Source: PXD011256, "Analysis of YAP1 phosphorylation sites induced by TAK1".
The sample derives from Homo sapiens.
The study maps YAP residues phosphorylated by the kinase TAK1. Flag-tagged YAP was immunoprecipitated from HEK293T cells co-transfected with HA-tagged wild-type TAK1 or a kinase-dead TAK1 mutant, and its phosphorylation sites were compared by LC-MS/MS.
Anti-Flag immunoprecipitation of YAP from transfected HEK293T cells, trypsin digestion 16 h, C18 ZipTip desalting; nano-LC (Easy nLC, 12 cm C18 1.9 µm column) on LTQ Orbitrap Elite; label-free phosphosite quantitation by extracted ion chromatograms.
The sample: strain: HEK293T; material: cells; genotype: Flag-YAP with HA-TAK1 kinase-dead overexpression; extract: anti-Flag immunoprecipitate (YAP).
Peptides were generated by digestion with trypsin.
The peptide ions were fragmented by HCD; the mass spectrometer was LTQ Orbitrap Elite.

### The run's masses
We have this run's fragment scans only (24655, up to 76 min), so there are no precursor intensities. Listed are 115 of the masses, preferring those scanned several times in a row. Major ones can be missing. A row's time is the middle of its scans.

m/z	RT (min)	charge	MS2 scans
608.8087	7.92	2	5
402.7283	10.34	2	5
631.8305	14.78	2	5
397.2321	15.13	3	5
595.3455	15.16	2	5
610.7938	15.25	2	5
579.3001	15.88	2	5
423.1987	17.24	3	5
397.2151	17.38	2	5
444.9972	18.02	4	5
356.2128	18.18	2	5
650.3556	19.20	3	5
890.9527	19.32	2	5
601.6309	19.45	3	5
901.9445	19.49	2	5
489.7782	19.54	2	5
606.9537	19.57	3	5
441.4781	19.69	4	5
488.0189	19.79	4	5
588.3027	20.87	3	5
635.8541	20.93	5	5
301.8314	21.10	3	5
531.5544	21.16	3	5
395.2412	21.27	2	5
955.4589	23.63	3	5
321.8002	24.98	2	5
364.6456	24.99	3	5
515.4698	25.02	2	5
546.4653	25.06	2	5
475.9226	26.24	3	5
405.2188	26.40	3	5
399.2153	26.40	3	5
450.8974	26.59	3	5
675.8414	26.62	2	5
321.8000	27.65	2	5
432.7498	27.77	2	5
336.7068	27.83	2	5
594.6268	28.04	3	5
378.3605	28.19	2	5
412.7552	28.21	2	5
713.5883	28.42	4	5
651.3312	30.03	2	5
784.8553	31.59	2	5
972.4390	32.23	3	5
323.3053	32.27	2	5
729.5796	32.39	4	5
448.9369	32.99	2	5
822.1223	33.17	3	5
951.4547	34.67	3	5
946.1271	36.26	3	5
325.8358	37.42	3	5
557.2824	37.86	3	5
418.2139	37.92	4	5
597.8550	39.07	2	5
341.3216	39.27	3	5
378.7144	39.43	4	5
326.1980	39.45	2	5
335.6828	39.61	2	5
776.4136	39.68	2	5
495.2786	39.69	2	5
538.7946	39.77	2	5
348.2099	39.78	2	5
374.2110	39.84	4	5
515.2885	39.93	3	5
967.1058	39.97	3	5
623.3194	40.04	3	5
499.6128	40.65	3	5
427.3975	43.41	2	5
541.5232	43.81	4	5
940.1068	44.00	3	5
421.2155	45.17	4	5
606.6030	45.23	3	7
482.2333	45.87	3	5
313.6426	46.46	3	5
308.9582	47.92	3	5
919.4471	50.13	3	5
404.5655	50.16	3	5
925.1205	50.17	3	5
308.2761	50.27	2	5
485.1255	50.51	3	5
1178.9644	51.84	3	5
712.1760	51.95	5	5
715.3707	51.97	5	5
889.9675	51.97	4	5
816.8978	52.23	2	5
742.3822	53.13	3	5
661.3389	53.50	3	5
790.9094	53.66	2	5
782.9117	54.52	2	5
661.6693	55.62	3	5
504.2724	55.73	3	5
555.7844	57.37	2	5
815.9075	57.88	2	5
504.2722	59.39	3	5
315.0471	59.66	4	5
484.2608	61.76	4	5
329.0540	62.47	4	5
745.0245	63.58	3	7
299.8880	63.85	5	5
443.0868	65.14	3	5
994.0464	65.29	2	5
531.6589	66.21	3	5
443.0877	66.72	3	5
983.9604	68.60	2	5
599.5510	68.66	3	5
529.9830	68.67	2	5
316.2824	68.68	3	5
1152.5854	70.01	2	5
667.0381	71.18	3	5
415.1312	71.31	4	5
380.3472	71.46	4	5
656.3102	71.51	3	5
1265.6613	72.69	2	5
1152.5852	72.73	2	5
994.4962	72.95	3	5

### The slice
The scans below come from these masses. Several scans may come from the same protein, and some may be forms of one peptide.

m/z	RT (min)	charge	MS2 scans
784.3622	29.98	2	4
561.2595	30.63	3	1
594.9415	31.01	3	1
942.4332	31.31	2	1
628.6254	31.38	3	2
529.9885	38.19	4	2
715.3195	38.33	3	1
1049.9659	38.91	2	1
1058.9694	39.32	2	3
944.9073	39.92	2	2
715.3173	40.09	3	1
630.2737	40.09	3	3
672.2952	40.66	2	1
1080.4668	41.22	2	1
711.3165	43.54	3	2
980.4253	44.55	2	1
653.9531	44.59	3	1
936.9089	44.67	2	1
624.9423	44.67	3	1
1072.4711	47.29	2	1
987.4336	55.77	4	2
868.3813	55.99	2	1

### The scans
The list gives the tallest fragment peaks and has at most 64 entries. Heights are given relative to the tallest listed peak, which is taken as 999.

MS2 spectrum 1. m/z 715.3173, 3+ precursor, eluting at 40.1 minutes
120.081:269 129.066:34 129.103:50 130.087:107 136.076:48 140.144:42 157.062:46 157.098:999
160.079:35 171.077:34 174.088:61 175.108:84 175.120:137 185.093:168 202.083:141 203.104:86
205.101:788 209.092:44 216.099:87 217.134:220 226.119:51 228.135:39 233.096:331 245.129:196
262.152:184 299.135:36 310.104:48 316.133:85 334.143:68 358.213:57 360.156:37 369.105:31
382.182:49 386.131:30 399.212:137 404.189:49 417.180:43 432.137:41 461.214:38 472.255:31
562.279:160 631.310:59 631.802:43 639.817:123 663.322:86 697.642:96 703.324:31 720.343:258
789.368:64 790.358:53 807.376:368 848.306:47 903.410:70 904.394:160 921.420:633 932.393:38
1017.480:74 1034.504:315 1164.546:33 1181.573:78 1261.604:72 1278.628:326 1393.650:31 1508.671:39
Best candidate: TMTTNSS[+27.9949]DPFLNSGTYHSR, moderate, 65%; alternatively TMTTNS[+27.9949]SDPFLNSGTYHSR, very weak, 20%
Interpreted peaks, assuming the first:
- y1 +R, 175.120
- y2 +S, 262.152
- y3 +H, 399.212
- y4 +Y, 562.279
- y5 +T, 663.322
- y6 +G, 720.343
- y7 +S, 807.376
- y7^2, 404.189
- y8 +N, 921.420
- y8^2, 461.214
- y9 +L, 1034.504
- y10 +F, 1181.573
- y11 +P, 1278.628
- y11^2, 639.817
- y12 +D, 1393.650
- y13 +S[+27.9949], 1508.671
- b2 +TM, 233.096
- b3 +T, 334.143
- y3-17, 382.182
- y6-17, 703.324
- y7-18, 789.368
- y7-17, 790.358
- y8-18, 903.410
- y8-17, 904.394
- y9-17, 1017.480
- y10-17, 1164.546
- y11-17, 1261.604
- b3-18, 316.133
- b4-18, 417.180
- b8-18, 848.306
- a2, 205.101
- internal NS-28, 174.088
- internal TT-28, 175.108
- internal TT-18, 185.093
- internal NS, 202.083
- internal TT, 203.104
- internal TN, 216.099
- internal PF-28, 217.134
- internal LN, 228.135
- internal PF, 245.129
- internal PFL, 358.213
- internal DPF, 360.156
- internal NSS[+27.9949]D, 432.137
- internal PFLN, 472.255
- imm(F), 120.081
- imm(Y), 136.076

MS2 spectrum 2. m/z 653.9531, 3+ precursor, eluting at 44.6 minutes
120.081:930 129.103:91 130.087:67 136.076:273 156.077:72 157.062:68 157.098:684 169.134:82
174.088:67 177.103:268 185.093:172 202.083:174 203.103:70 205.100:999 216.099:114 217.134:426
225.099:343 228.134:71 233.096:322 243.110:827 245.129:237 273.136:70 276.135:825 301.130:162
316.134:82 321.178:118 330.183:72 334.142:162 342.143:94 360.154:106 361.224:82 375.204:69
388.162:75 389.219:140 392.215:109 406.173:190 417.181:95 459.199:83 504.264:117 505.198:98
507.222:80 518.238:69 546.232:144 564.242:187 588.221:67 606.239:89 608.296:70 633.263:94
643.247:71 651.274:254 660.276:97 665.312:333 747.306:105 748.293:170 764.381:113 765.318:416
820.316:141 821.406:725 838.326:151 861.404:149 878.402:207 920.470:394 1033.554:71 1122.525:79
Best candidate: TMTTNSSDPFLNSGTYHS, very strong, 99%
Interpreted peaks:
- y2 +HS, 243.110
- y3 +Y, 406.173
- y4 +T, 507.222
- y5 +G, 564.242
- y6 +S, 651.274
- y7 +N, 765.318
- y8 +L, 878.402
- y10 +PF, 1122.525
- b2 +TM, 233.096
- b3 +T, 334.142
- b8, 838.326
- y2-18, 225.099
- y3-18, 388.162
- y5-18, 546.232
- y6-18, 633.263
- y7-18, 747.306
- y7-17, 748.293
- b3-18, 316.134
- b4-18, 417.181
- b8-18, 820.316
- a2, 205.100
- internal NS-28, 174.088
- internal TT-18, 185.093
- internal NS, 202.083
- internal TT, 203.103
- internal TN, 216.099
- internal PF-28, 217.134
- internal LN, 228.134
- internal PF, 245.129
- internal YH-28, 273.136
- internal YH, 301.130
- internal DPF, 360.154
- internal FLN, 375.204
- internal GTYH, 459.199
- imm(F), 120.081
- imm(Y), 136.076

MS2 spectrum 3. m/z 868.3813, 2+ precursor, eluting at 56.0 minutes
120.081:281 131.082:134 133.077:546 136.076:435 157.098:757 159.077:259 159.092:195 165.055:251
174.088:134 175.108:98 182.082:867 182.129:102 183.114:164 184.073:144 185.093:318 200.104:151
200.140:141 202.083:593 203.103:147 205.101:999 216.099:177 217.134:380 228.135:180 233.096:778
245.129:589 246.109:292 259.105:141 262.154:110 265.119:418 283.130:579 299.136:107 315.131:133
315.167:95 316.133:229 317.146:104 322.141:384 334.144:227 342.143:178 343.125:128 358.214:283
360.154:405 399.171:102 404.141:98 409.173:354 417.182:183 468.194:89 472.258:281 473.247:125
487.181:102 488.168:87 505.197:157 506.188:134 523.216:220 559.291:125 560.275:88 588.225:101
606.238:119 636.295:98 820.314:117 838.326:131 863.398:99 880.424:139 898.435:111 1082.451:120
Compared with scan 2, this peptide measures about 224.09 Da lighter. Shared peaks include that scan's b2, b3 and b8. Moved by the same mass: that scan's y3 to 182.082 (y1 here), y4 to 283.130 (y2 here), y10 to 898.435 (y8 here).
Best candidate: TMTTNSSDPFLNSGTY, strong, 90%
Interpreted peaks:
- y1 +Y, 182.082
- y2 +T, 283.130
- y8, 898.435
- b2 +TM, 233.096
- b3 +T, 334.144
- b8, 838.326
- b10 +PF, 1082.451
- y2-18, 265.119
- y3-18, 322.141
- y4-18, 409.173
- y5-18, 523.216
- y6-18, 636.295
- y8-18, 880.424
- b3-18, 316.133
- b4-18, 417.182
- b8-18, 820.314
- a2, 205.101
- internal GT-28, 131.082
- internal GT, 159.077
- internal NS-28, 174.088
- internal TT-28, 175.108
- internal NS-18, 184.073
- internal TT-18, 185.093
- internal LN-28, 200.140
- internal NS, 202.083
- internal TT, 203.103
- internal TN, 216.099
- internal PF-28, 217.134
- internal LN, 228.135
- internal PF, 245.129
- internal SGT, 246.109
- internal NSG, 259.105
- internal TTN-18, 299.136
- internal LNS, 315.167
- internal TTN, 317.146
- internal PFL, 358.214
- internal DPF, 360.154
- internal NSSD, 404.141
- internal PFLN, 472.258
- internal PFLNS, 559.291
- imm(F), 120.081
- imm(Y), 136.076

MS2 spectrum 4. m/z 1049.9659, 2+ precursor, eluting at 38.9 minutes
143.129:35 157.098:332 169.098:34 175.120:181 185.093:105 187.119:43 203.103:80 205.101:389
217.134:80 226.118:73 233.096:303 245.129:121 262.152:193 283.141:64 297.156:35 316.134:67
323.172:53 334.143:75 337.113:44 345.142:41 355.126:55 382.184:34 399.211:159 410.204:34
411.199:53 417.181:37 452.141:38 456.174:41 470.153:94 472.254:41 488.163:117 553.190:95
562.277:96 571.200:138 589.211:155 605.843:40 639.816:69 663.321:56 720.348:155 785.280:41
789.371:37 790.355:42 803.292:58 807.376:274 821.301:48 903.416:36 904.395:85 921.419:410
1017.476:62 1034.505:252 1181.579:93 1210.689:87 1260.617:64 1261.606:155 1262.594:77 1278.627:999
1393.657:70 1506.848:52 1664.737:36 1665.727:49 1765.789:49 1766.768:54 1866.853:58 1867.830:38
Best candidate: TMTTN[-17.0265]SSDPFLNSGTYHSR, moderate, 70%
Interpreted peaks:
- y1 +R, 175.120
- y2 +S, 262.152
- y3 +H, 399.211
- y4 +Y, 562.277
- y5 +T, 663.321
- y6 +G, 720.348
- y7 +S, 807.376
- y8 +N, 921.419
- y9 +L, 1034.505
- y10 +F, 1181.579
- y11 +P, 1278.627
- y11^2, 639.816
- y12 +D, 1393.657
- y15 +N[-17.0265]SS, 1664.737
- y16 +T, 1765.789
- y17 +T, 1866.853
- b2 +TM, 233.096
- b3 +T, 334.143
- b8, 821.301
- y2-17, 245.129
- y3-17, 382.184
- y7-18, 789.371
- y7-17, 790.355
- y8-18, 903.416
- y8-17, 904.395
- y9-17, 1017.476
- y11-18, 1260.617
- y11-17, 1261.606
- b3-18, 316.134
- b4-18, 417.181
- b8-18, 803.292
- a2, 205.101
- internal TT-18, 185.093
- internal TT, 203.103
- internal PFLN, 472.254
- y15 13C, 1665.727

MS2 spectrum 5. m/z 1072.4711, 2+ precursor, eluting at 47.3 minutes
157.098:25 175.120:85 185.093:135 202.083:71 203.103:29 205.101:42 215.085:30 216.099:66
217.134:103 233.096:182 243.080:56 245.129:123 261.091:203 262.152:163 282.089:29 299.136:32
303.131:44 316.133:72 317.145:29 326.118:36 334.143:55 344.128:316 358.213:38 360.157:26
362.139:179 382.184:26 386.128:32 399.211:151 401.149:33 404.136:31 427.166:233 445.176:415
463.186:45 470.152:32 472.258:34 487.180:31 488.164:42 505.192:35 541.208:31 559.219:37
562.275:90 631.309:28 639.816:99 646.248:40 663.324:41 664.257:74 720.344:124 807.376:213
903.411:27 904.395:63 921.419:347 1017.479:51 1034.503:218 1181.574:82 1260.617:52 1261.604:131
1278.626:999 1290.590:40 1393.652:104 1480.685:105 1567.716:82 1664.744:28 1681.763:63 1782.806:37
Best candidate: [+27.9949]-TMTTNSSDPFLNSGTYHSR, strong, 85%
Interpreted peaks:
- y1 +R, 175.120
- y2 +S, 262.152
- y3 +H, 399.211
- y4 +Y, 562.275
- y5 +T, 663.324
- y6 +G, 720.344
- y7 +S, 807.376
- y8 +N, 921.419
- y9 +L, 1034.503
- y10 +F, 1181.574
- y11 +P, 1278.626
- y11^2, 639.816
- y12 +D, 1393.652
- y13 +S, 1480.685
- y14 +S, 1567.716
- y15 +N, 1681.763
- y16 +T, 1782.806
- b2 +[+27.9949]-TM, 261.091
- b3 +T, 362.139
- b4 +T, 463.186
- b6 +NS, 664.257
- y3-17, 382.184
- y8-18, 903.411
- y8-17, 904.395
- y9-17, 1017.479
- y11-18, 1260.617
- y11-17, 1261.604
- y11-17^2, 631.309
- y15-17, 1664.744
- b2-18, 243.080
- b3-18, 344.128
- b4-18, 445.176
- b5-18, 559.219
- b6-18, 646.248
- a2, 233.096
- a3, 334.143
- internal TT-18, 185.093
- internal NS, 202.083
- internal TT, 203.103
- internal TN, 216.099
- internal PF-28, 217.134
- internal PF, 245.129
- internal TTN-18, 299.136
- internal TNS, 303.131
- internal TTN, 317.145
- internal PFL, 358.213
- internal DPF, 360.157
- internal PFLN, 472.258

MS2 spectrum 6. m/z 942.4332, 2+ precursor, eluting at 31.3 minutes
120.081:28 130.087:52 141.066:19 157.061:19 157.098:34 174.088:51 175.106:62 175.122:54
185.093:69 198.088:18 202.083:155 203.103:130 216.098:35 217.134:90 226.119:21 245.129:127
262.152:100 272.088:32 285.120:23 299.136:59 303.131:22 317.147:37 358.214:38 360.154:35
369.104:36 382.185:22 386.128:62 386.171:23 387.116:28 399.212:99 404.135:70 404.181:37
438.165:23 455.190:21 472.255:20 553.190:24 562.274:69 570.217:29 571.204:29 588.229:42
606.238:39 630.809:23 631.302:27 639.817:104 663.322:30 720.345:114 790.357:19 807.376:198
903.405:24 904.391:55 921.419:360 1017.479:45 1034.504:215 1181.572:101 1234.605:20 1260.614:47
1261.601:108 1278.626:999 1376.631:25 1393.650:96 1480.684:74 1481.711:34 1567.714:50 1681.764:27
Relative to scan 5, this peptide measures about 260.08 Da lighter. Recurring here: that scan's y9, y10, y11, y11^2, y12, y13, y14 and y15. Shifted by that mass: that scan's b4 to 203.103 (b2 here), b6 to 404.181 (b4 here).
Best candidate: TTNSSDPFLNSGTYHSR, very strong, 99%
Interpreted peaks:
- y1 +R, 175.122
- y2 +S, 262.152
- y3 +H, 399.212
- y4 +Y, 562.274
- y5 +T, 663.322
- y6 +G, 720.345
- y7 +S, 807.376
- y8 +N, 921.419
- y9 +L, 1034.504
- y10 +F, 1181.572
- y11 +P, 1278.626
- y11^2, 639.817
- y12 +D, 1393.650
- y13 +S, 1480.684
- y14 +S, 1567.714
- y15 +N, 1681.764
- b2 +TT, 203.103
- b3 +N, 317.147
- b4 +S, 404.181
- b6 +SD, 606.238
- y3-17, 382.185
- y7-17, 790.357
- y8-18, 903.405
- y8-17, 904.391
- y9-17, 1017.479
- y11-18, 1260.614
- y11-17, 1261.601
- y11-18^2, 630.809
- y11-17^2, 631.302
- y12-17, 1376.631
- b2-18, 185.093
- b3-18, 299.136
- b4-18, 386.171
- b6-18, 588.229
- a2, 175.106
- internal NS-28, 174.088
- internal TN-18, 198.088
- internal NS, 202.083
- internal TN, 216.098
- internal PF-28, 217.134
- internal PF, 245.129
- internal TNS-18, 285.120
- internal TNS, 303.131
- internal PFL, 358.214
- internal DPF, 360.154
- internal PFLN, 472.255
- imm(F), 120.081

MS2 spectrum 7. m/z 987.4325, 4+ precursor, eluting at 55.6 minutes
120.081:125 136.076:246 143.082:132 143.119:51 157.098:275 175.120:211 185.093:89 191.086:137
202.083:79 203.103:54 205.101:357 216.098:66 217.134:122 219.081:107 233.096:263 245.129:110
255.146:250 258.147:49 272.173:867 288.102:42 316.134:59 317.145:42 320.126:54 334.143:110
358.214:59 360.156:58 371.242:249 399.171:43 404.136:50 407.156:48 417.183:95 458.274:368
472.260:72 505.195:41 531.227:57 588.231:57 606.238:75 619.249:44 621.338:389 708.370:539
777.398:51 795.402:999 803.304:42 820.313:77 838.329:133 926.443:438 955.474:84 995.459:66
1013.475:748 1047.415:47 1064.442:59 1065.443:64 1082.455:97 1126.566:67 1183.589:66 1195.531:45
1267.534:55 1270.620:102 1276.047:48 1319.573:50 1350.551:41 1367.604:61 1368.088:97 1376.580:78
Best candidate: TMTTNSSDP[+15.9949]FLNSGTYH[+15.9949]SRDESTDSGLSMSSYSVPR, weak, 40%
Interpreted peaks:
- y1 +R, 175.120
- y2 +P, 272.173
- y3 +V, 371.242
- y4 +S, 458.274
- y5 +Y, 621.338
- y6 +S, 708.370
- y7 +S, 795.402
- y8 +M, 926.443
- y9 +S, 1013.475
- y10 +L, 1126.566
- y11 +G, 1183.589
- y12 +S, 1270.620
- b2 +TM, 233.096
- b3 +T, 334.143
- b8, 838.329
- y2-17, 255.146
- y7-18, 777.398
- y9-18, 995.459
- b3-18, 316.134
- b4-18, 417.183
- b5-18, 531.227
- b8-18, 820.313
- a2, 205.101
- internal TT-18, 185.093
- internal SM-28, 191.086
- internal NS, 202.083
- internal TT, 203.103
- internal TN, 216.098
- internal SM, 219.081
- internal SGL, 258.147
- internal TTN, 317.145
- imm(F), 120.081
- imm(Y), 136.076

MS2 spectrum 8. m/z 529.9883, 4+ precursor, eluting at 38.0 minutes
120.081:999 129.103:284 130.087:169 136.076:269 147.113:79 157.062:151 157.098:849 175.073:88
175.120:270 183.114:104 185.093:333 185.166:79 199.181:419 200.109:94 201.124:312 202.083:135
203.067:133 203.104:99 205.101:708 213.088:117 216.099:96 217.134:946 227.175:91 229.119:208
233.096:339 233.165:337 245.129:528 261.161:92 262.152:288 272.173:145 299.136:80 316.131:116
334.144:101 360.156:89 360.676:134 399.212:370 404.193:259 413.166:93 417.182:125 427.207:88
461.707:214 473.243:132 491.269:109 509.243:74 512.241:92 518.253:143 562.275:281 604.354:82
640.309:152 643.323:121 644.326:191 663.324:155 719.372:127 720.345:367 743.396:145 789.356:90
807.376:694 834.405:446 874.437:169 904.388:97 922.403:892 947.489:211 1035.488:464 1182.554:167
Against scan 5, this peptide measures about 27.00 Da lighter. Recurring here: that scan's y1, y2, y3, y4, y5, y6 and y7.
Best candidate: TMTTNSSDPFLN[+0.9840]SGTYHSR, very strong, 99%
Interpreted peaks:
- y1 +R, 175.120
- y2 +S, 262.152
- y3 +H, 399.212
- y3^2, 200.109
- y4 +Y, 562.275
- y5 +T, 663.324
- y6 +G, 720.345
- y6^2, 360.676
- y7 +S, 807.376
- y7^2, 404.193
- y8 +N[+0.9840], 922.403
- y8^2, 461.707
- y9 +L, 1035.488
- y9^2, 518.253
- y10 +F, 1182.554
- y11^2 +P, 640.309
- y11^3, 427.207
- b2 +TM, 233.096
- b3 +T, 334.144
- y8-18, 904.388
- y9-18^2, 509.243
- b3-18, 316.131
- b4-18, 417.182
- a2, 205.101
- internal SS-18, 157.062
- internal SS, 175.073
- internal DP-28, 185.093
- internal LN[+0.9840]-28, 201.124
- internal NS, 202.083
- internal SD, 203.067
- internal TT, 203.104
- internal DP, 213.088
- internal TN, 216.099
- internal PF-28, 217.134
- internal LN[+0.9840], 229.119
- internal FL-28, 233.165
- internal PF, 245.129
- internal FL, 261.161
- internal DPF, 360.156
- internal DPFL, 473.243
- imm(F), 120.081
- imm(Y), 136.076

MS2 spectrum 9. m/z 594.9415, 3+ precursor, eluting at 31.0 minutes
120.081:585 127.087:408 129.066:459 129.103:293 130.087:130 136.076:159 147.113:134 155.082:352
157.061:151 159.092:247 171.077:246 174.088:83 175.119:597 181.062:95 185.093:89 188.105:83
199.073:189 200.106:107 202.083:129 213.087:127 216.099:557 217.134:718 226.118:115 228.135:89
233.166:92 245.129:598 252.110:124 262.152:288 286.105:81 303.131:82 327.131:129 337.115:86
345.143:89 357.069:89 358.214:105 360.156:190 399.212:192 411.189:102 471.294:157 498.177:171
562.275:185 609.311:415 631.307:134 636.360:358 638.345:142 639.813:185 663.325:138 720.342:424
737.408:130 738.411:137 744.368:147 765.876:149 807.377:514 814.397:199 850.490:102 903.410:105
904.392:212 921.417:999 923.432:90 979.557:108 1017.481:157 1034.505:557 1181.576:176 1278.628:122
Relative to scan 6, this peptide measures about 101.05 Da lighter. The peaks in common include scan 6's y5, y6, y7, y8, y9, y10, y11 and y11^2. Moved by the same mass: scan 6's b3 to 216.099 (b2 here), b4 to 303.131 (b3 here).
Best candidate: TNSSDPFLNSGTYHSR, very strong, 99%
Interpreted peaks:
- y1 +R, 175.119
- y2 +S, 262.152
- y3 +H, 399.212
- y3^2, 200.106
- y4 +Y, 562.275
- y5 +T, 663.325
- y6 +G, 720.342
- y7 +S, 807.377
- y8 +N, 921.417
- y9 +L, 1034.505
- y10 +F, 1181.576
- y11 +P, 1278.628
- y11^2, 639.813
- b2 +TN, 216.099
- b3 +S, 303.131
- y8-18, 903.410
- y8-17, 904.392
- y9-17, 1017.481
- y11-17^2, 631.307
- b2-17, 199.073
- b3-17, 286.105
- a2, 188.105
- internal NS-28, 174.088
- internal DP-28, 185.093
- internal NS, 202.083
- internal DP, 213.087
- internal PF-28, 217.134
- internal LN, 228.135
- internal PF, 245.129
- internal PFL, 358.214
- internal DPF, 360.156
- imm(F), 120.081
- imm(Y), 136.076

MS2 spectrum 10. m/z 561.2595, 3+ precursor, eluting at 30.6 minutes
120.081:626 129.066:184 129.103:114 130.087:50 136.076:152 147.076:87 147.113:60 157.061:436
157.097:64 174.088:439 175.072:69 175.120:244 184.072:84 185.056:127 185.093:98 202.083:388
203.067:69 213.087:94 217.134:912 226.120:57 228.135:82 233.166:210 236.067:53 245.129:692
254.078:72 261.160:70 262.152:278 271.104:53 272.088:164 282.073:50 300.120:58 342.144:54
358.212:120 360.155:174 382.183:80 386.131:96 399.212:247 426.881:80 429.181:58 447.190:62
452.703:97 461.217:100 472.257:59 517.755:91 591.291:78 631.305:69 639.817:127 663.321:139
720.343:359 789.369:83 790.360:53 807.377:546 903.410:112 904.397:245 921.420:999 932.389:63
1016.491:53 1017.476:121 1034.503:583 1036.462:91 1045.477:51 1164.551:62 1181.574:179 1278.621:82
Compared with scan 9, the neutral mass is about 101.05 Da lighter. Recurring here: scan 9's y5, y6, y7, y8, y9, y10, y11 and y11^2. Moved by the same mass: that scan's b3 to 202.083 (b2 here).
Best candidate: NSSDPFLNSGTYHSR, very strong, 99%
Interpreted peaks:
- y1 +R, 175.120
- y2 +S, 262.152
- y3 +H, 399.212
- y5 +TY, 663.321
- y6 +G, 720.343
- y7 +S, 807.377
- y8 +N, 921.420
- y8^2, 461.217
- y9 +L, 1034.503
- y9^2, 517.755
- y10 +F, 1181.574
- y10^2, 591.291
- y11 +P, 1278.621
- y11^2, 639.817
- b2 +NS, 202.083
- y3-17, 382.183
- y7-18, 789.369
- y8-18, 903.410
- y8-17, 904.397
- y8-17^2, 452.703
- y9-18, 1016.491
- y9-17, 1017.476
- y10-17, 1164.551
- y11-17^2, 631.305
- b2-18, 184.072
- b2-17, 185.056
- b3-18, 271.104
- b3-17, 272.088
- b4-18, 386.131
- a2, 174.088
- internal SS-28, 147.076
- internal SS-18, 157.061
- internal SS, 175.072
- internal DP-28, 185.093
- internal SD, 203.067
- internal DP, 213.087
- internal PF-28, 217.134
- internal LN, 228.135
- internal FL-28, 233.166
- internal PF, 245.129
- internal FL, 261.160
- internal SDP, 300.120
- internal PFL, 358.212
- internal DPF, 360.155
- internal SDPF, 447.190
- internal PFLN, 472.257
- imm(F), 120.081
- imm(Y), 136.076

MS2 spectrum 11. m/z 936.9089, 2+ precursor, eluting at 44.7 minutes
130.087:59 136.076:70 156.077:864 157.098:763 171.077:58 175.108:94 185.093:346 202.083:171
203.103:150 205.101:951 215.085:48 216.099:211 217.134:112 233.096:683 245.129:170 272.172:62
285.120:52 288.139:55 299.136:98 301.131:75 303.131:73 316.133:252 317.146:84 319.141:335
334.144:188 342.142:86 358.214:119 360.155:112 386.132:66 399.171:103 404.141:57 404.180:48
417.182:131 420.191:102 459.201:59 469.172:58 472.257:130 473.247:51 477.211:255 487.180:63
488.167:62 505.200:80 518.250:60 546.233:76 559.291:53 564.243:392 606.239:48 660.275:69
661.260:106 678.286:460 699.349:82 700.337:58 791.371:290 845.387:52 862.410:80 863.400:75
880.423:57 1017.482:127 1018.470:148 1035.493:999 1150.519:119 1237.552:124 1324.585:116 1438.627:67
Compared with scan 2, this peptide measures about 87.03 Da lighter. Recurring here: scan 2's b2 and b3. Moved by the same mass: scan 2's y2 to 156.077 (y1 here), y3 to 319.141 (y2 here), y4 to 420.191 (y3 here), y5 to 477.211 (y4 here), y6 to 564.243 (y5 here).
Best candidate: TMTTNSSDPFLNSGTYH, very strong, 99%
Interpreted peaks:
- y1 +H, 156.077
- y2 +Y, 319.141
- y3 +T, 420.191
- y4 +G, 477.211
- y5 +S, 564.243
- y6 +N, 678.286
- y7 +L, 791.371
- y9 +PF, 1035.493
- y9^2, 518.250
- y10 +D, 1150.519
- y11 +S, 1237.552
- y12 +S, 1324.585
- y13 +N, 1438.627
- b2 +TM, 233.096
- b3 +T, 334.144
- y2-18, 301.131
- y4-18, 459.201
- y5-18, 546.233
- y6-18, 660.275
- y6-17, 661.260
- y9-18, 1017.482
- y9-17, 1018.470
- b2-18, 215.085
- b3-18, 316.133
- b4-18, 417.182
- a2, 205.101
- internal TT-28, 175.108
- internal TT-18, 185.093
- internal NS, 202.083
- internal TT, 203.103
- internal TN, 216.099
- internal PF-28, 217.134
- internal PF, 245.129
- internal TNS-18, 285.120
- internal TTN-18, 299.136
- internal TNS, 303.131
- internal TTN, 317.146
- internal PFL, 358.214
- internal DPF, 360.155
- internal NSSD, 404.141
- internal TTNS, 404.180
- internal PFLN, 472.257
- internal PFLNS, 559.291
- imm(Y), 136.076

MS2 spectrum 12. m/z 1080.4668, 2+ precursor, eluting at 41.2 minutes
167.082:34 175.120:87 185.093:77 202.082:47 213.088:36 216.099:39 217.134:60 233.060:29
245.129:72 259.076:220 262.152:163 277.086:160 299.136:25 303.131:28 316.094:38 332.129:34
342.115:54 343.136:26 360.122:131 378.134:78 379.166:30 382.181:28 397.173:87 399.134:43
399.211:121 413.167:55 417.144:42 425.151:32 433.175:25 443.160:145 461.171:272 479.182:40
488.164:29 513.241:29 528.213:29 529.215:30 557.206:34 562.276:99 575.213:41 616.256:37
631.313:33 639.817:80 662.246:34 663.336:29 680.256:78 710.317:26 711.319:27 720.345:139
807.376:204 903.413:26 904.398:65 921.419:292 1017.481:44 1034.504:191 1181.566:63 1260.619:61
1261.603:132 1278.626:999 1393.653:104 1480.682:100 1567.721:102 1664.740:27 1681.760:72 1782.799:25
Compared with scan 5, the neutral mass is about 15.99 Da heavier. Recurring here: that scan's y10, y11, y11^2, y12, y13, y14, y15 and y16. Moved by the same mass: that scan's b2 to 277.086, b3 to 378.134, b4 to 479.182, b6 to 680.256.
Best candidate: [+27.9949]-TM[+15.9949]TTNSSDPFLNSGTYHSR, strong, 90%
Interpreted peaks:
- y1 +R, 175.120
- y2 +S, 262.152
- y3 +H, 399.211
- y4 +Y, 562.276
- y6 +GT, 720.345
- y7 +S, 807.376
- y8 +N, 921.419
- y9 +L, 1034.504
- y10 +F, 1181.566
- y11 +P, 1278.626
- y11^2, 639.817
- y12 +D, 1393.653
- y13 +S, 1480.682
- y14 +S, 1567.721
- y15 +N, 1681.760
- y16 +T, 1782.799
- b2 +[+27.9949]-TM[+15.9949], 277.086
- b3 +T, 378.134
- b4 +T, 479.182
- b6 +NS, 680.256
- y3-17, 382.181
- y8-18, 903.413
- y8-17, 904.398
- y9-17, 1017.481
- y11-18, 1260.619
- y11-17, 1261.603
- y15-17, 1664.740
- b2-64, 213.088
- b2-18, 259.076
- b3-18, 360.122
- b4-18, 461.171
- b5-18, 575.213
- b6-64, 616.256
- b6-18, 662.246
- internal NS, 202.082
- internal TN, 216.099
- internal PF-28, 217.134
- internal PF, 245.129
- internal TNS, 303.131

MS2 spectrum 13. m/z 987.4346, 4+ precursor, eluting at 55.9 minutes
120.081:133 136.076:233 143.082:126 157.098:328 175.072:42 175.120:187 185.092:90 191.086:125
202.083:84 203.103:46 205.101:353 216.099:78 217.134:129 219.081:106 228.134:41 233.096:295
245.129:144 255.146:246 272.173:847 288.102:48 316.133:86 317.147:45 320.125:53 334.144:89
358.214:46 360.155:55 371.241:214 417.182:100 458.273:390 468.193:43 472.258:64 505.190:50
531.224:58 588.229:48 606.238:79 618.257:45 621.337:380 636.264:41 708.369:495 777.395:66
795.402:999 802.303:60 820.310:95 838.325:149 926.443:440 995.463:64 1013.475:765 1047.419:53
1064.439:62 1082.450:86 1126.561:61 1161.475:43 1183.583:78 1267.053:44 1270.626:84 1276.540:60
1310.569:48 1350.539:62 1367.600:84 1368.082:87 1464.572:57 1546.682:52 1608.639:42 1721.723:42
Best candidate: TMTTNSSDP[+15.9949]FLNSGTYH[+15.9949]SRDESTDSGLSMSSYSVPR, weak, 40%
Interpreted peaks:
- y1 +R, 175.120
- y2 +P, 272.173
- y3 +V, 371.241
- y4 +S, 458.273
- y5 +Y, 621.337
- y6 +S, 708.369
- y7 +S, 795.402
- y8 +M, 926.443
- y9 +S, 1013.475
- y10 +L, 1126.561
- y11 +G, 1183.583
- b2 +TM, 233.096
- b3 +T, 334.144
- b6 +TNS, 636.264
- b8 +SD, 838.325
- y2-17, 255.146
- y7-18, 777.395
- y9-18, 995.463
- y28-17^2, 1546.682
- b3-18, 316.133
- b4-18, 417.182
- b5-18, 531.224
- b6-18, 618.257
- b8-18, 820.310
- a2, 205.101
- internal SS, 175.072
- internal TT-18, 185.092
- internal SM-28, 191.086
- internal NS, 202.083
- internal TT, 203.103
- internal TN, 216.099
- internal SM, 219.081
- internal LN, 228.134
- internal TTN, 317.147
- internal NSGT, 360.155
- imm(F), 120.081
- imm(Y), 136.076

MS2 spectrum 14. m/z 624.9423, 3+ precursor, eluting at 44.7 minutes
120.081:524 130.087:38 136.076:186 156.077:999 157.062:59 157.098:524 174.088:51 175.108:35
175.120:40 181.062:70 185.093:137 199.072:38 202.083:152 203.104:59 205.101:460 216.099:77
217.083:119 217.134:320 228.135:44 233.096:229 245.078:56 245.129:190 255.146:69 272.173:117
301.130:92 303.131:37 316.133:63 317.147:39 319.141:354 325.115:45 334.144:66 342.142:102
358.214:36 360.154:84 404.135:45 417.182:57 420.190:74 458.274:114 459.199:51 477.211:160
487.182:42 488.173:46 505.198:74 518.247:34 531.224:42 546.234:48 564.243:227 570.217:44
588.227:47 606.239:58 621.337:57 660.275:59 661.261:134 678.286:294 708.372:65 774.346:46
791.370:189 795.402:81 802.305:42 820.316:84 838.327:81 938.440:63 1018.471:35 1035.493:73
Same neutral mass as scan 11, in a different charge state and at about the same time. The peaks in common include that scan's y2, y3, y4, y5, y6, y7, y9 and y9^2.
Best candidate: TMTTNSSDPFLNSGTYH, very strong, 99%
Interpreted peaks:
- y1 +H, 156.077
- y2 +Y, 319.141
- y3 +T, 420.190
- y4 +G, 477.211
- y5 +S, 564.243
- y6 +N, 678.286
- y7 +L, 791.370
- y8 +F, 938.440
- y9 +P, 1035.493
- y9^2, 518.247
- b2 +TM, 233.096
- b3 +T, 334.144
- b8, 838.327
- y2-18, 301.130
- y4-18, 459.199
- y5-18, 546.234
- y6-18, 660.275
- y6-17, 661.261
- y7-17, 774.346
- y9-17, 1018.471
- b3-18, 316.133
- b4-18, 417.182
- b5-18, 531.224
- b8-18, 820.316
- a2, 205.101
- internal NS-28, 174.088
- internal TT-28, 175.108
- internal TT-18, 185.093
- internal NS, 202.083
- internal TT, 203.104
- internal TN, 216.099
- internal PF-28, 217.134
- internal LN, 228.135
- internal PF, 245.129
- internal TNS, 303.131
- internal TTN, 317.147
- internal PFL, 358.214
- internal DPF, 360.154
- imm(F), 120.081
- imm(Y), 136.076

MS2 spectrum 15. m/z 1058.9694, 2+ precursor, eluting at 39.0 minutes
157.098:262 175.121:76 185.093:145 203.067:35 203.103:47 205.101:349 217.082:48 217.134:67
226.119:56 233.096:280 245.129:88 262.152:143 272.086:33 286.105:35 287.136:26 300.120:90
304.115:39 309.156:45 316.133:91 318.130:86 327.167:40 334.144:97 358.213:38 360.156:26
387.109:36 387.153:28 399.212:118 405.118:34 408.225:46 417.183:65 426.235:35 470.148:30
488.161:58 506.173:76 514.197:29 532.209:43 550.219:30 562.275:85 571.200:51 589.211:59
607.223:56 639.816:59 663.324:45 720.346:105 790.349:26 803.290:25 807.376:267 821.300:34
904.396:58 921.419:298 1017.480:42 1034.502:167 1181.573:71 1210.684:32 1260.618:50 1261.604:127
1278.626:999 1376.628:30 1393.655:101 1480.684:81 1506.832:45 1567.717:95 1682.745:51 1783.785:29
Same neutral mass as scan 8, at another charge. A modification may sit on another residue here, which would move the fragments between the two sites. Shared peaks include scan 8's b3, y1, y2, y3, y4, y5, y6 and y7.
Best candidate: TMTTN[+0.9840]SSDPFLNSGTYHSR, very strong, 99%
Interpreted peaks:
- y1 +R, 175.121
- y2 +S, 262.152
- y3 +H, 399.212
- y4 +Y, 562.275
- y5 +T, 663.324
- y6 +G, 720.346
- y7 +S, 807.376
- y8 +N, 921.419
- y9 +L, 1034.502
- y10 +F, 1181.573
- y11 +P, 1278.626
- y11^2, 639.816
- y12 +D, 1393.655
- y13 +S, 1480.684
- y14 +S, 1567.717
- y15 +N[+0.9840], 1682.745
- y16 +T, 1783.785
- b2 +TM, 233.096
- b3 +T, 334.144
- b5 +TN[+0.9840], 550.219
- y7-17, 790.349
- y8-17, 904.396
- y9-17, 1017.480
- y11-18, 1260.618
- y11-17, 1261.604
- y12-17, 1376.628
- b3-18, 316.133
- b4-18, 417.183
- b5-18, 532.209
- b8-18, 821.300
- a2, 205.101
- internal TT-18, 185.093
- internal N[+0.9840]S, 203.067
- internal TT, 203.103
- internal TN[+0.9840], 217.082
- internal PF-28, 217.134
- internal PF, 245.129
- internal TN[+0.9840]S-18, 286.105
- internal SDP, 300.120
- internal TN[+0.9840]S, 304.115
- internal TTN[+0.9840], 318.130
- internal PFL, 358.213
- internal DPF, 360.156
- internal SSDP, 387.153

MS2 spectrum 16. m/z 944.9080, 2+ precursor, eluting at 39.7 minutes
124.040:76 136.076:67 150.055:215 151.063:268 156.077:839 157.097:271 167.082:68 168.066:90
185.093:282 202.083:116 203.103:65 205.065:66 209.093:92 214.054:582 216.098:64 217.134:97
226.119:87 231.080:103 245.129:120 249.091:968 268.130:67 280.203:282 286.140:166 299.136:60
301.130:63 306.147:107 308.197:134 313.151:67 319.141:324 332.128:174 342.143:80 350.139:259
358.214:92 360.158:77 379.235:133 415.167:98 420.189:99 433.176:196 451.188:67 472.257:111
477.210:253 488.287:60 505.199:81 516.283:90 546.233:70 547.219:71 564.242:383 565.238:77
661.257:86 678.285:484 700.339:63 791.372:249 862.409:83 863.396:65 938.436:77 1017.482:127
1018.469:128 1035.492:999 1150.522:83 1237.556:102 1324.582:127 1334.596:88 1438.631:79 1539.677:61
Relative to scan 14, the neutral mass is about 16.00 Da heavier. The peaks in common include that scan's y2, y3, y4, y5, y6, y7, y8 and y9. Shifted by that mass: that scan's b2 to 249.091, b3 to 350.139.
Best candidate: TM[+15.9949]TTNSSDPFLNSGTYH, very strong, 99%
Interpreted peaks:
- y1 +H, 156.077
- y2 +Y, 319.141
- y3 +T, 420.189
- y4 +G, 477.210
- y5 +S, 564.242
- y6 +N, 678.285
- y7 +L, 791.372
- y8 +F, 938.436
- y9 +P, 1035.492
- y10 +D, 1150.522
- y11 +S, 1237.556
- y12 +S, 1324.582
- y13 +N, 1438.631
- y14 +T, 1539.677
- b2 +TM[+15.9949], 249.091
- b3 +T, 350.139
- b4 +T, 451.188
- y2-18, 301.130
- y5-18, 546.233
- y6-17, 661.257
- y9-18, 1017.482
- y9-17, 1018.469
- b2-64, 185.093
- b2-18, 231.080
- b3-64, 286.140
- b3-18, 332.128
- b4-18, 433.176
- b5-18, 547.219
- internal NS, 202.083
- internal TT, 203.103
- internal TN, 216.098
- internal PF-28, 217.134
- internal PF, 245.129
- internal PFL, 358.214
- internal DPF, 360.158
- internal PFLN, 472.257
- imm(Y), 136.076

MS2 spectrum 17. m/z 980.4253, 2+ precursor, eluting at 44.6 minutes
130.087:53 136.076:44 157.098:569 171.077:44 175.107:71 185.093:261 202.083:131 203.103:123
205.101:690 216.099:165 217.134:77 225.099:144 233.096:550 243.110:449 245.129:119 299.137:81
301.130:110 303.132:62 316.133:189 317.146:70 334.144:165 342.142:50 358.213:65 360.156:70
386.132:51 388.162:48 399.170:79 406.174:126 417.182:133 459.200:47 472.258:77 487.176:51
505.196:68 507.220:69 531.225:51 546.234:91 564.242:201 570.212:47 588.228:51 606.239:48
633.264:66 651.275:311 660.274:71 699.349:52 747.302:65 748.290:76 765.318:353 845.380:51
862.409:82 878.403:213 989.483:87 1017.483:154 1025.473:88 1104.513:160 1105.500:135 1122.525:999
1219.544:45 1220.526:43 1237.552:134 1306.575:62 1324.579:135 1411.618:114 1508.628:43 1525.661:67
Same neutral mass as scan 2, at another charge and at about the same time. Shared peaks include scan 2's y2, y3, y4, y5, y6, y7, y8 and y10.
Best candidate: TMTTNSSDPFLNSGTYHS, very strong, 99%
Interpreted peaks:
- y2 +HS, 243.110
- y3 +Y, 406.174
- y4 +T, 507.220
- y5 +G, 564.242
- y6 +S, 651.275
- y7 +N, 765.318
- y8 +L, 878.403
- y9 +F, 1025.473
- y10 +P, 1122.525
- y11 +D, 1237.552
- y12 +S, 1324.579
- y13 +S, 1411.618
- y14 +N, 1525.661
- b2 +TM, 233.096
- b3 +T, 334.144
- y2-18, 225.099
- y3-18, 388.162
- y5-18, 546.234
- y6-18, 633.264
- y7-18, 747.302
- y7-17, 748.290
- y10-18, 1104.513
- y10-17, 1105.500
- y11-18, 1219.544
- y11-17, 1220.526
- y12-18, 1306.575
- y14-17, 1508.628
- b3-18, 316.133
- b4-18, 417.182
- b5-18, 531.225
- a2, 205.101
- internal TT-28, 175.107
- internal TT-18, 185.093
- internal NS, 202.083
- internal TT, 203.103
- internal TN, 216.099
- internal PF-28, 217.134
- internal PF, 245.129
- internal TTN-18, 299.137
- internal YH, 301.130
- internal TNS, 303.132
- internal TTN, 317.146
- internal PFL, 358.213
- internal DPF, 360.156
- internal GTYH, 459.200
- internal PFLN, 472.258
- imm(Y), 136.076

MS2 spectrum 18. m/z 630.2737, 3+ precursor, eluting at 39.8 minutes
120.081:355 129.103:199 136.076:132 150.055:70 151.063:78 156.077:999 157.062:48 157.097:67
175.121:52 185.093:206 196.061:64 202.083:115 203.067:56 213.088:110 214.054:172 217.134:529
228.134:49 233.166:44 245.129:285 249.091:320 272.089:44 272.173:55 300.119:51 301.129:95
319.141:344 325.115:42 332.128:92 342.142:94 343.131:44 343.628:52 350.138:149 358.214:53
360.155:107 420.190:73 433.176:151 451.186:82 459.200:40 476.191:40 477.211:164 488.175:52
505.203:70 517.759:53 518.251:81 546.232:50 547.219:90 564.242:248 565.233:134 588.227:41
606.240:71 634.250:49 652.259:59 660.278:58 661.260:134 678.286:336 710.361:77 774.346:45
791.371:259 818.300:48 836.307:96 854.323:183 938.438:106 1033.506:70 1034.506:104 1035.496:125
The same neutral mass as scan 16, in a different charge state and at about the same time. Recurring here: that scan's y2, y3, y4, y5, y6, y7, y8 and y9.
Best candidate: TM[+15.9949]TTNSSDPFLNSGTYH, very strong, 99%
Interpreted peaks:
- y1 +H, 156.077
- y2 +Y, 319.141
- y3 +T, 420.190
- y4 +G, 477.211
- y5 +S, 564.242
- y6 +N, 678.286
- y7 +L, 791.371
- y8 +F, 938.438
- y9 +P, 1035.496
- y9^2, 518.251
- b2 +TM[+15.9949], 249.091
- b3 +T, 350.138
- b4 +T, 451.186
- b5 +N, 565.233
- b6 +S, 652.259
- b8 +SD, 854.323
- y2-18, 301.129
- y4-18, 459.200
- y5-18, 546.232
- y6-18, 660.278
- y6-17, 661.260
- y7-17, 774.346
- b2-64, 185.093
- b3-18, 332.128
- b4-18, 433.176
- b5-18, 547.219
- b6-18, 634.250
- b8-18, 836.307
- internal NS, 202.083
- internal SD, 203.067
- internal DP, 213.088
- internal PF-28, 217.134
- internal LN, 228.134
- internal PF, 245.129
- internal SDP, 300.119
- internal PFL, 358.214
- internal DPF, 360.155
- imm(F), 120.081
- imm(Y), 136.076

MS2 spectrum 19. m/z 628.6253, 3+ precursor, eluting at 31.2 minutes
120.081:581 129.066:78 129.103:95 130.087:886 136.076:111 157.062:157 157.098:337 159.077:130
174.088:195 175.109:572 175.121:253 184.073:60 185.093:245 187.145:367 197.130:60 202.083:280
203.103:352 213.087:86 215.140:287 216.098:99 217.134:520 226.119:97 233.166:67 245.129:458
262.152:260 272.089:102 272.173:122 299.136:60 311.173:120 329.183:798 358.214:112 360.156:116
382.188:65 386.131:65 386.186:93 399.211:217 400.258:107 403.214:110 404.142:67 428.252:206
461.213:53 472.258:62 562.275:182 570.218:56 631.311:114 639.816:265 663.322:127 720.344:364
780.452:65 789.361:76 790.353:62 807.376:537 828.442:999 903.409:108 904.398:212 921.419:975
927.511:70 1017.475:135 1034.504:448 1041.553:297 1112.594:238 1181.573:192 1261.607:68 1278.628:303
The same neutral mass as scan 6, at another charge and at about the same time. The peaks in common include that scan's y5, y6, y7, y8, y9, y10, y11 and y11^2.
Best candidate: TTNSSDPFLNSGTYHSR, very strong, 99%
Interpreted peaks:
- y1 +R, 175.121
- y2 +S, 262.152
- y3 +H, 399.211
- y4 +Y, 562.275
- y5 +T, 663.322
- y6 +G, 720.344
- y7 +S, 807.376
- y8 +N, 921.419
- y8^2, 461.213
- y9 +L, 1034.504
- y10 +F, 1181.573
- y11 +P, 1278.628
- y11^2, 639.816
- b2 +TT, 203.103
- y3-17, 382.188
- y7-18, 789.361
- y7-17, 790.353
- y8-18, 903.409
- y8-17, 904.398
- y9-17, 1017.475
- y11-17, 1261.607
- b2-18, 185.093
- b3-18, 299.136
- a2, 175.109
- internal GT, 159.077
- internal NS-28, 174.088
- internal NS-18, 184.073
- internal NS, 202.083
- internal DP, 213.087
- internal TN, 216.098
- internal PF-28, 217.134
- internal PF, 245.129
- internal PFL, 358.214
- internal DPF, 360.156
- internal NSSD, 404.142
- internal PFLN, 472.258
- imm(F), 120.081
- imm(Y), 136.076

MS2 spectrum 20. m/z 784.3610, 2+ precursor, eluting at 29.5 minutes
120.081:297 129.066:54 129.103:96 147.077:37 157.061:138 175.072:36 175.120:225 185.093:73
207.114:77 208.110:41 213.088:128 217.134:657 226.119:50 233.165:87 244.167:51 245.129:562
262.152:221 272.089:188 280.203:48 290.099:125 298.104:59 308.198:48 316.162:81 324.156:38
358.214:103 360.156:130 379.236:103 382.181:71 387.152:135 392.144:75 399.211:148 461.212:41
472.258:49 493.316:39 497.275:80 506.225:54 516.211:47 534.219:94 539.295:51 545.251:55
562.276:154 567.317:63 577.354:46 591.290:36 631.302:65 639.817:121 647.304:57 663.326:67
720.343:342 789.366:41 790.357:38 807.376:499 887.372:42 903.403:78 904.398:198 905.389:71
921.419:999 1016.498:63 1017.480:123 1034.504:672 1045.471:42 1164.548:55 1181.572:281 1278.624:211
Relative to scan 10, this peptide measures about 114.05 Da lighter. The peaks in common include that scan's y7, y8, y8^2, y9, y10, y10^2, y11 and y11^2.
Best candidate: SSDPFLNSGTYHSR, very strong, 99%
Interpreted peaks:
- y1 +R, 175.120
- y2 +S, 262.152
- y3 +H, 399.211
- y4 +Y, 562.276
- y5 +T, 663.326
- y6 +G, 720.343
- y7 +S, 807.376
- y8 +N, 921.419
- y8^2, 461.212
- y9 +L, 1034.504
- y10 +F, 1181.572
- y10^2, 591.290
- y11 +P, 1278.624
- y11^2, 639.817
- b2 +SS, 175.072
- b3 +D, 290.099
- b4 +P, 387.152
- b5 +F, 534.219
- b6 +L, 647.304
- y3-17, 382.181
- y4-17, 545.251
- y7-18, 789.366
- y7-17, 790.357
- y8-18, 903.403
- y8-17, 904.398
- y9-18, 1016.498
- y9-17, 1017.480
- y10-17, 1164.548
- y11-17^2, 631.302
- b2-18, 157.061
- b3-18, 272.089
- b5-18, 516.211
- a2, 147.077
- a5, 506.225
- internal DP-28, 185.093
- internal DP, 213.088
- internal PF-28, 217.134
- internal PF, 245.129
- internal PFL, 358.214
- internal DPF, 360.156
- internal PFLN, 472.258
- imm(F), 120.081

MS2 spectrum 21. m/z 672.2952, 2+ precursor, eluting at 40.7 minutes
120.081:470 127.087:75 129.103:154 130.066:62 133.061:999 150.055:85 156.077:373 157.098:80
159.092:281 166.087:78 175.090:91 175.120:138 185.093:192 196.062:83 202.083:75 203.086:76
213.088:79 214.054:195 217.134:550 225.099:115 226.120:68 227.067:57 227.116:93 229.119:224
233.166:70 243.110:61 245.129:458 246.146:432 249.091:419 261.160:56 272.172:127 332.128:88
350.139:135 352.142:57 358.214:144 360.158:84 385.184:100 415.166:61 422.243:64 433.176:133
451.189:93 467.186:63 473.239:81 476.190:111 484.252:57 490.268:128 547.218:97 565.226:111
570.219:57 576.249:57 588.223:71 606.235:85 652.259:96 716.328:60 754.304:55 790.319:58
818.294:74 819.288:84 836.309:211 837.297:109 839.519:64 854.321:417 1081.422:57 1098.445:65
Against scan 18, the neutral mass is about 545.22 Da lighter. Recurring here: scan 18's b2, b3, b4, b5, b6 and b8. Shifted by that mass: that scan's y6 to 133.061 (y1 here), y7 to 246.146 (y2 here), y9 to 490.268 (y4 here).
Best candidate: TM[+15.9949]TTNSSDPFLN, very strong, 99%
Interpreted peaks:
- y1 +N, 133.061
- y2 +L, 246.146
- y4 +PF, 490.268
- b2 +TM[+15.9949], 249.091
- b3 +T, 350.139
- b4 +T, 451.189
- b5 +N, 565.226
- b6 +S, 652.259
- b8 +SD, 854.321
- b10 +PF, 1098.445
- y2-17, 229.119
- y4-17, 473.239
- b2-64, 185.093
- b3-18, 332.128
- b4-18, 433.176
- b5-18, 547.218
- b8-64, 790.319
- b8-18, 836.309
- b8-17, 837.297
- b10-17, 1081.422
- internal NS, 202.083
- internal DP, 213.088
- internal PF-28, 217.134
- internal FL-28, 233.166
- internal PF, 245.129
- internal FL, 261.160
- internal PFL, 358.214
- internal DPF, 360.158
- imm(F), 120.081

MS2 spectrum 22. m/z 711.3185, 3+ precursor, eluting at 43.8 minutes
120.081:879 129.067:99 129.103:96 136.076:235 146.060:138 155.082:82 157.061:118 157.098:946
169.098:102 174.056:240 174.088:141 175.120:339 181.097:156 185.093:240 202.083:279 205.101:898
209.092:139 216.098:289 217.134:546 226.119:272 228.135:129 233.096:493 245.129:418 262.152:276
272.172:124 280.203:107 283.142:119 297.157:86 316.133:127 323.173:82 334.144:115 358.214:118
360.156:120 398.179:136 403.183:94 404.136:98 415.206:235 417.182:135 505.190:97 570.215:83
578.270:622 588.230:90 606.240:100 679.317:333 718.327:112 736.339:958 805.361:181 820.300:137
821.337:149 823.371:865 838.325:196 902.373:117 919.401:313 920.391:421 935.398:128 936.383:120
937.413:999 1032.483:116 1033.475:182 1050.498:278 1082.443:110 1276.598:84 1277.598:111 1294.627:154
Compared with scan 15, the neutral mass is about 15.01 Da heavier. Recurring here: scan 15's b2, b3, y1 and y2.
Best candidate: TMTTNSSDPFLNSGTYH[+15.9949]SR, strong, 90%
Interpreted peaks:
- y1 +R, 175.120
- y2 +S, 262.152
- y3 +H[+15.9949], 415.206
- y4 +Y, 578.270
- y5 +T, 679.317
- y6 +G, 736.339
- y7 +S, 823.371
- y8 +N, 937.413
- y9 +L, 1050.498
- y11 +PF, 1294.627
- b2 +TM, 233.096
- b3 +T, 334.144
- b8, 838.325
- b10 +PF, 1082.443
- y3-17, 398.179
- y6-18, 718.327
- y6-17^2, 360.156
- y7-18, 805.361
- y7-18^2, 403.183
- y8-18, 919.401
- y8-17, 920.391
- y9-18, 1032.483
- y9-17, 1033.475
- y11-17, 1277.598
- b3-18, 316.133
- b4-18, 417.182
- a2, 205.101
- internal NS-28, 174.088
- internal NS, 202.083
- internal TN, 216.098
- internal PF-28, 217.134
- internal LN, 228.135
- internal PF, 245.129
- internal PFL, 358.214
- imm(F), 120.081
- imm(Y), 136.076

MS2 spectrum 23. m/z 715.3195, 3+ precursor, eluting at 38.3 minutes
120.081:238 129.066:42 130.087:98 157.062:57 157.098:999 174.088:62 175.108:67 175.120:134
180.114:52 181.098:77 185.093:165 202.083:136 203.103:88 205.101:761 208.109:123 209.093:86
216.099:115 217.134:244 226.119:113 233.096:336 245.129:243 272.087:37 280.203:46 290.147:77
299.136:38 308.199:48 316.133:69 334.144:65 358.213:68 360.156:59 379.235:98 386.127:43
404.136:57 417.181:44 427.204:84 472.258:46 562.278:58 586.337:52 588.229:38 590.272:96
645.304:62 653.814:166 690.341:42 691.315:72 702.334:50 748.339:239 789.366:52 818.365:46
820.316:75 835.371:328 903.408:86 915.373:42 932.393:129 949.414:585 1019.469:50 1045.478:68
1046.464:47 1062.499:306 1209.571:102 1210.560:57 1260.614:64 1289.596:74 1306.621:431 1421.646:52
Compared with scan 22, the neutral mass is about 12.00 Da heavier. Shared peaks include scan 22's b2, b3 and y1. Moved by the same mass: that scan's y3 to 427.204, y4 to 590.272, y5 to 691.315, y6 to 748.339, y7 to 835.371.
Best candidate: TMTTNSSDPFLNSGTYHS[+27.9949]R, strong, 90%
Interpreted peaks:
- y1 +R, 175.120
- y2 +S[+27.9949], 290.147
- y3 +H, 427.204
- y4 +Y, 590.272
- y5 +T, 691.315
- y6 +G, 748.339
- y7 +S, 835.371
- y8 +N, 949.414
- y9 +L, 1062.499
- y10 +F, 1209.571
- y11 +P, 1306.621
- y11^2, 653.814
- y12 +D, 1421.646
- b2 +TM, 233.096
- b3 +T, 334.144
- y8-17, 932.393
- y9-17, 1045.478
- y11-17, 1289.596
- y11-17^2, 645.304
- b3-18, 316.133
- b4-18, 417.181
- b8-18, 820.316
- a2, 205.101
- internal NS-28, 174.088
- internal TT-28, 175.108
- internal TT-18, 185.093
- internal NS, 202.083
- internal TT, 203.103
- internal TN, 216.099
- internal PF-28, 217.134
- internal PF, 245.129
- internal PFL, 358.213
- internal DPF, 360.156
- internal PFLN, 472.258
- imm(F), 120.081

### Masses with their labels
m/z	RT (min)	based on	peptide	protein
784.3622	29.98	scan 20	SSDPFLNSGTYHSR	YAP1
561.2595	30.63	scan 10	NSSDPFLNSGTYHSR	YAP1
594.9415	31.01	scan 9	TNSSDPFLNSGTYHSR	YAP1
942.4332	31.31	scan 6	TTNSSDPFLNSGTYHSR	YAP1
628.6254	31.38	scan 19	TTNSSDPFLNSGTYHSR	YAP1
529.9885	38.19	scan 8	TMTTNSSDPFLN[+0.9840]SGTYHSR	YAP1
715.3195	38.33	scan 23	TMTTNSSDPFLNSGTYHS[+27.9949]R	YAP1
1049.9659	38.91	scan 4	TMTTN[-17.0265]SSDPFLNSGTYHSR (uncertain)	YAP1, if the peptide is right
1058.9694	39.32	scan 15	TMTTN[+0.9840]SSDPFLNSGTYHSR	YAP1
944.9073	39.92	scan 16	TM[+15.9949]TTNSSDPFLNSGTYH	YAP1
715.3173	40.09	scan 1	TMTTNSS[+27.9949]DPFLNSGTYHSR (site uncertain)	YAP1
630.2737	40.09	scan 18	TM[+15.9949]TTNSSDPFLNSGTYH	YAP1
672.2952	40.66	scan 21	TM[+15.9949]TTNSSDPFLN	YAP1
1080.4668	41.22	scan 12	[+27.9949]-TM[+15.9949]TTNSSDPFLNSGTYHSR	YAP1
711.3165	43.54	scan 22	TMTTNSSDPFLNSGTYH[+15.9949]SR	YAP1
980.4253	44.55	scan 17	TMTTNSSDPFLNSGTYHS	YAP1
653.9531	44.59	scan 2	TMTTNSSDPFLNSGTYHS	YAP1
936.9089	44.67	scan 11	TMTTNSSDPFLNSGTYH	YAP1
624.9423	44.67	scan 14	TMTTNSSDPFLNSGTYH	YAP1
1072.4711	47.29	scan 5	[+27.9949]-TMTTNSSDPFLNSGTYHSR	YAP1
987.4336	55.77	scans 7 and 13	TMTTNSSDP[+15.9949]FLNSGTYH[+15.9949]SRDESTDSGLSMSSYSVPR (only a guess)	YAP1, if the peptide is right
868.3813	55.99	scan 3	TMTTNSSDPFLNSGTY	YAP1

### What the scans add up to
- Scans 1, 2, 3, 5, 6, 8, 9, 10, 11, 12, 14, 15, 16, 17, 18, 19, 20, 21, 22 and 23: 9 peptides of Transcriptional coactivator YAP1 (YAP1, P46937). These scans cover residues 376-394 of its 504 residues. Scans 4, 7 and 13 may belong here too.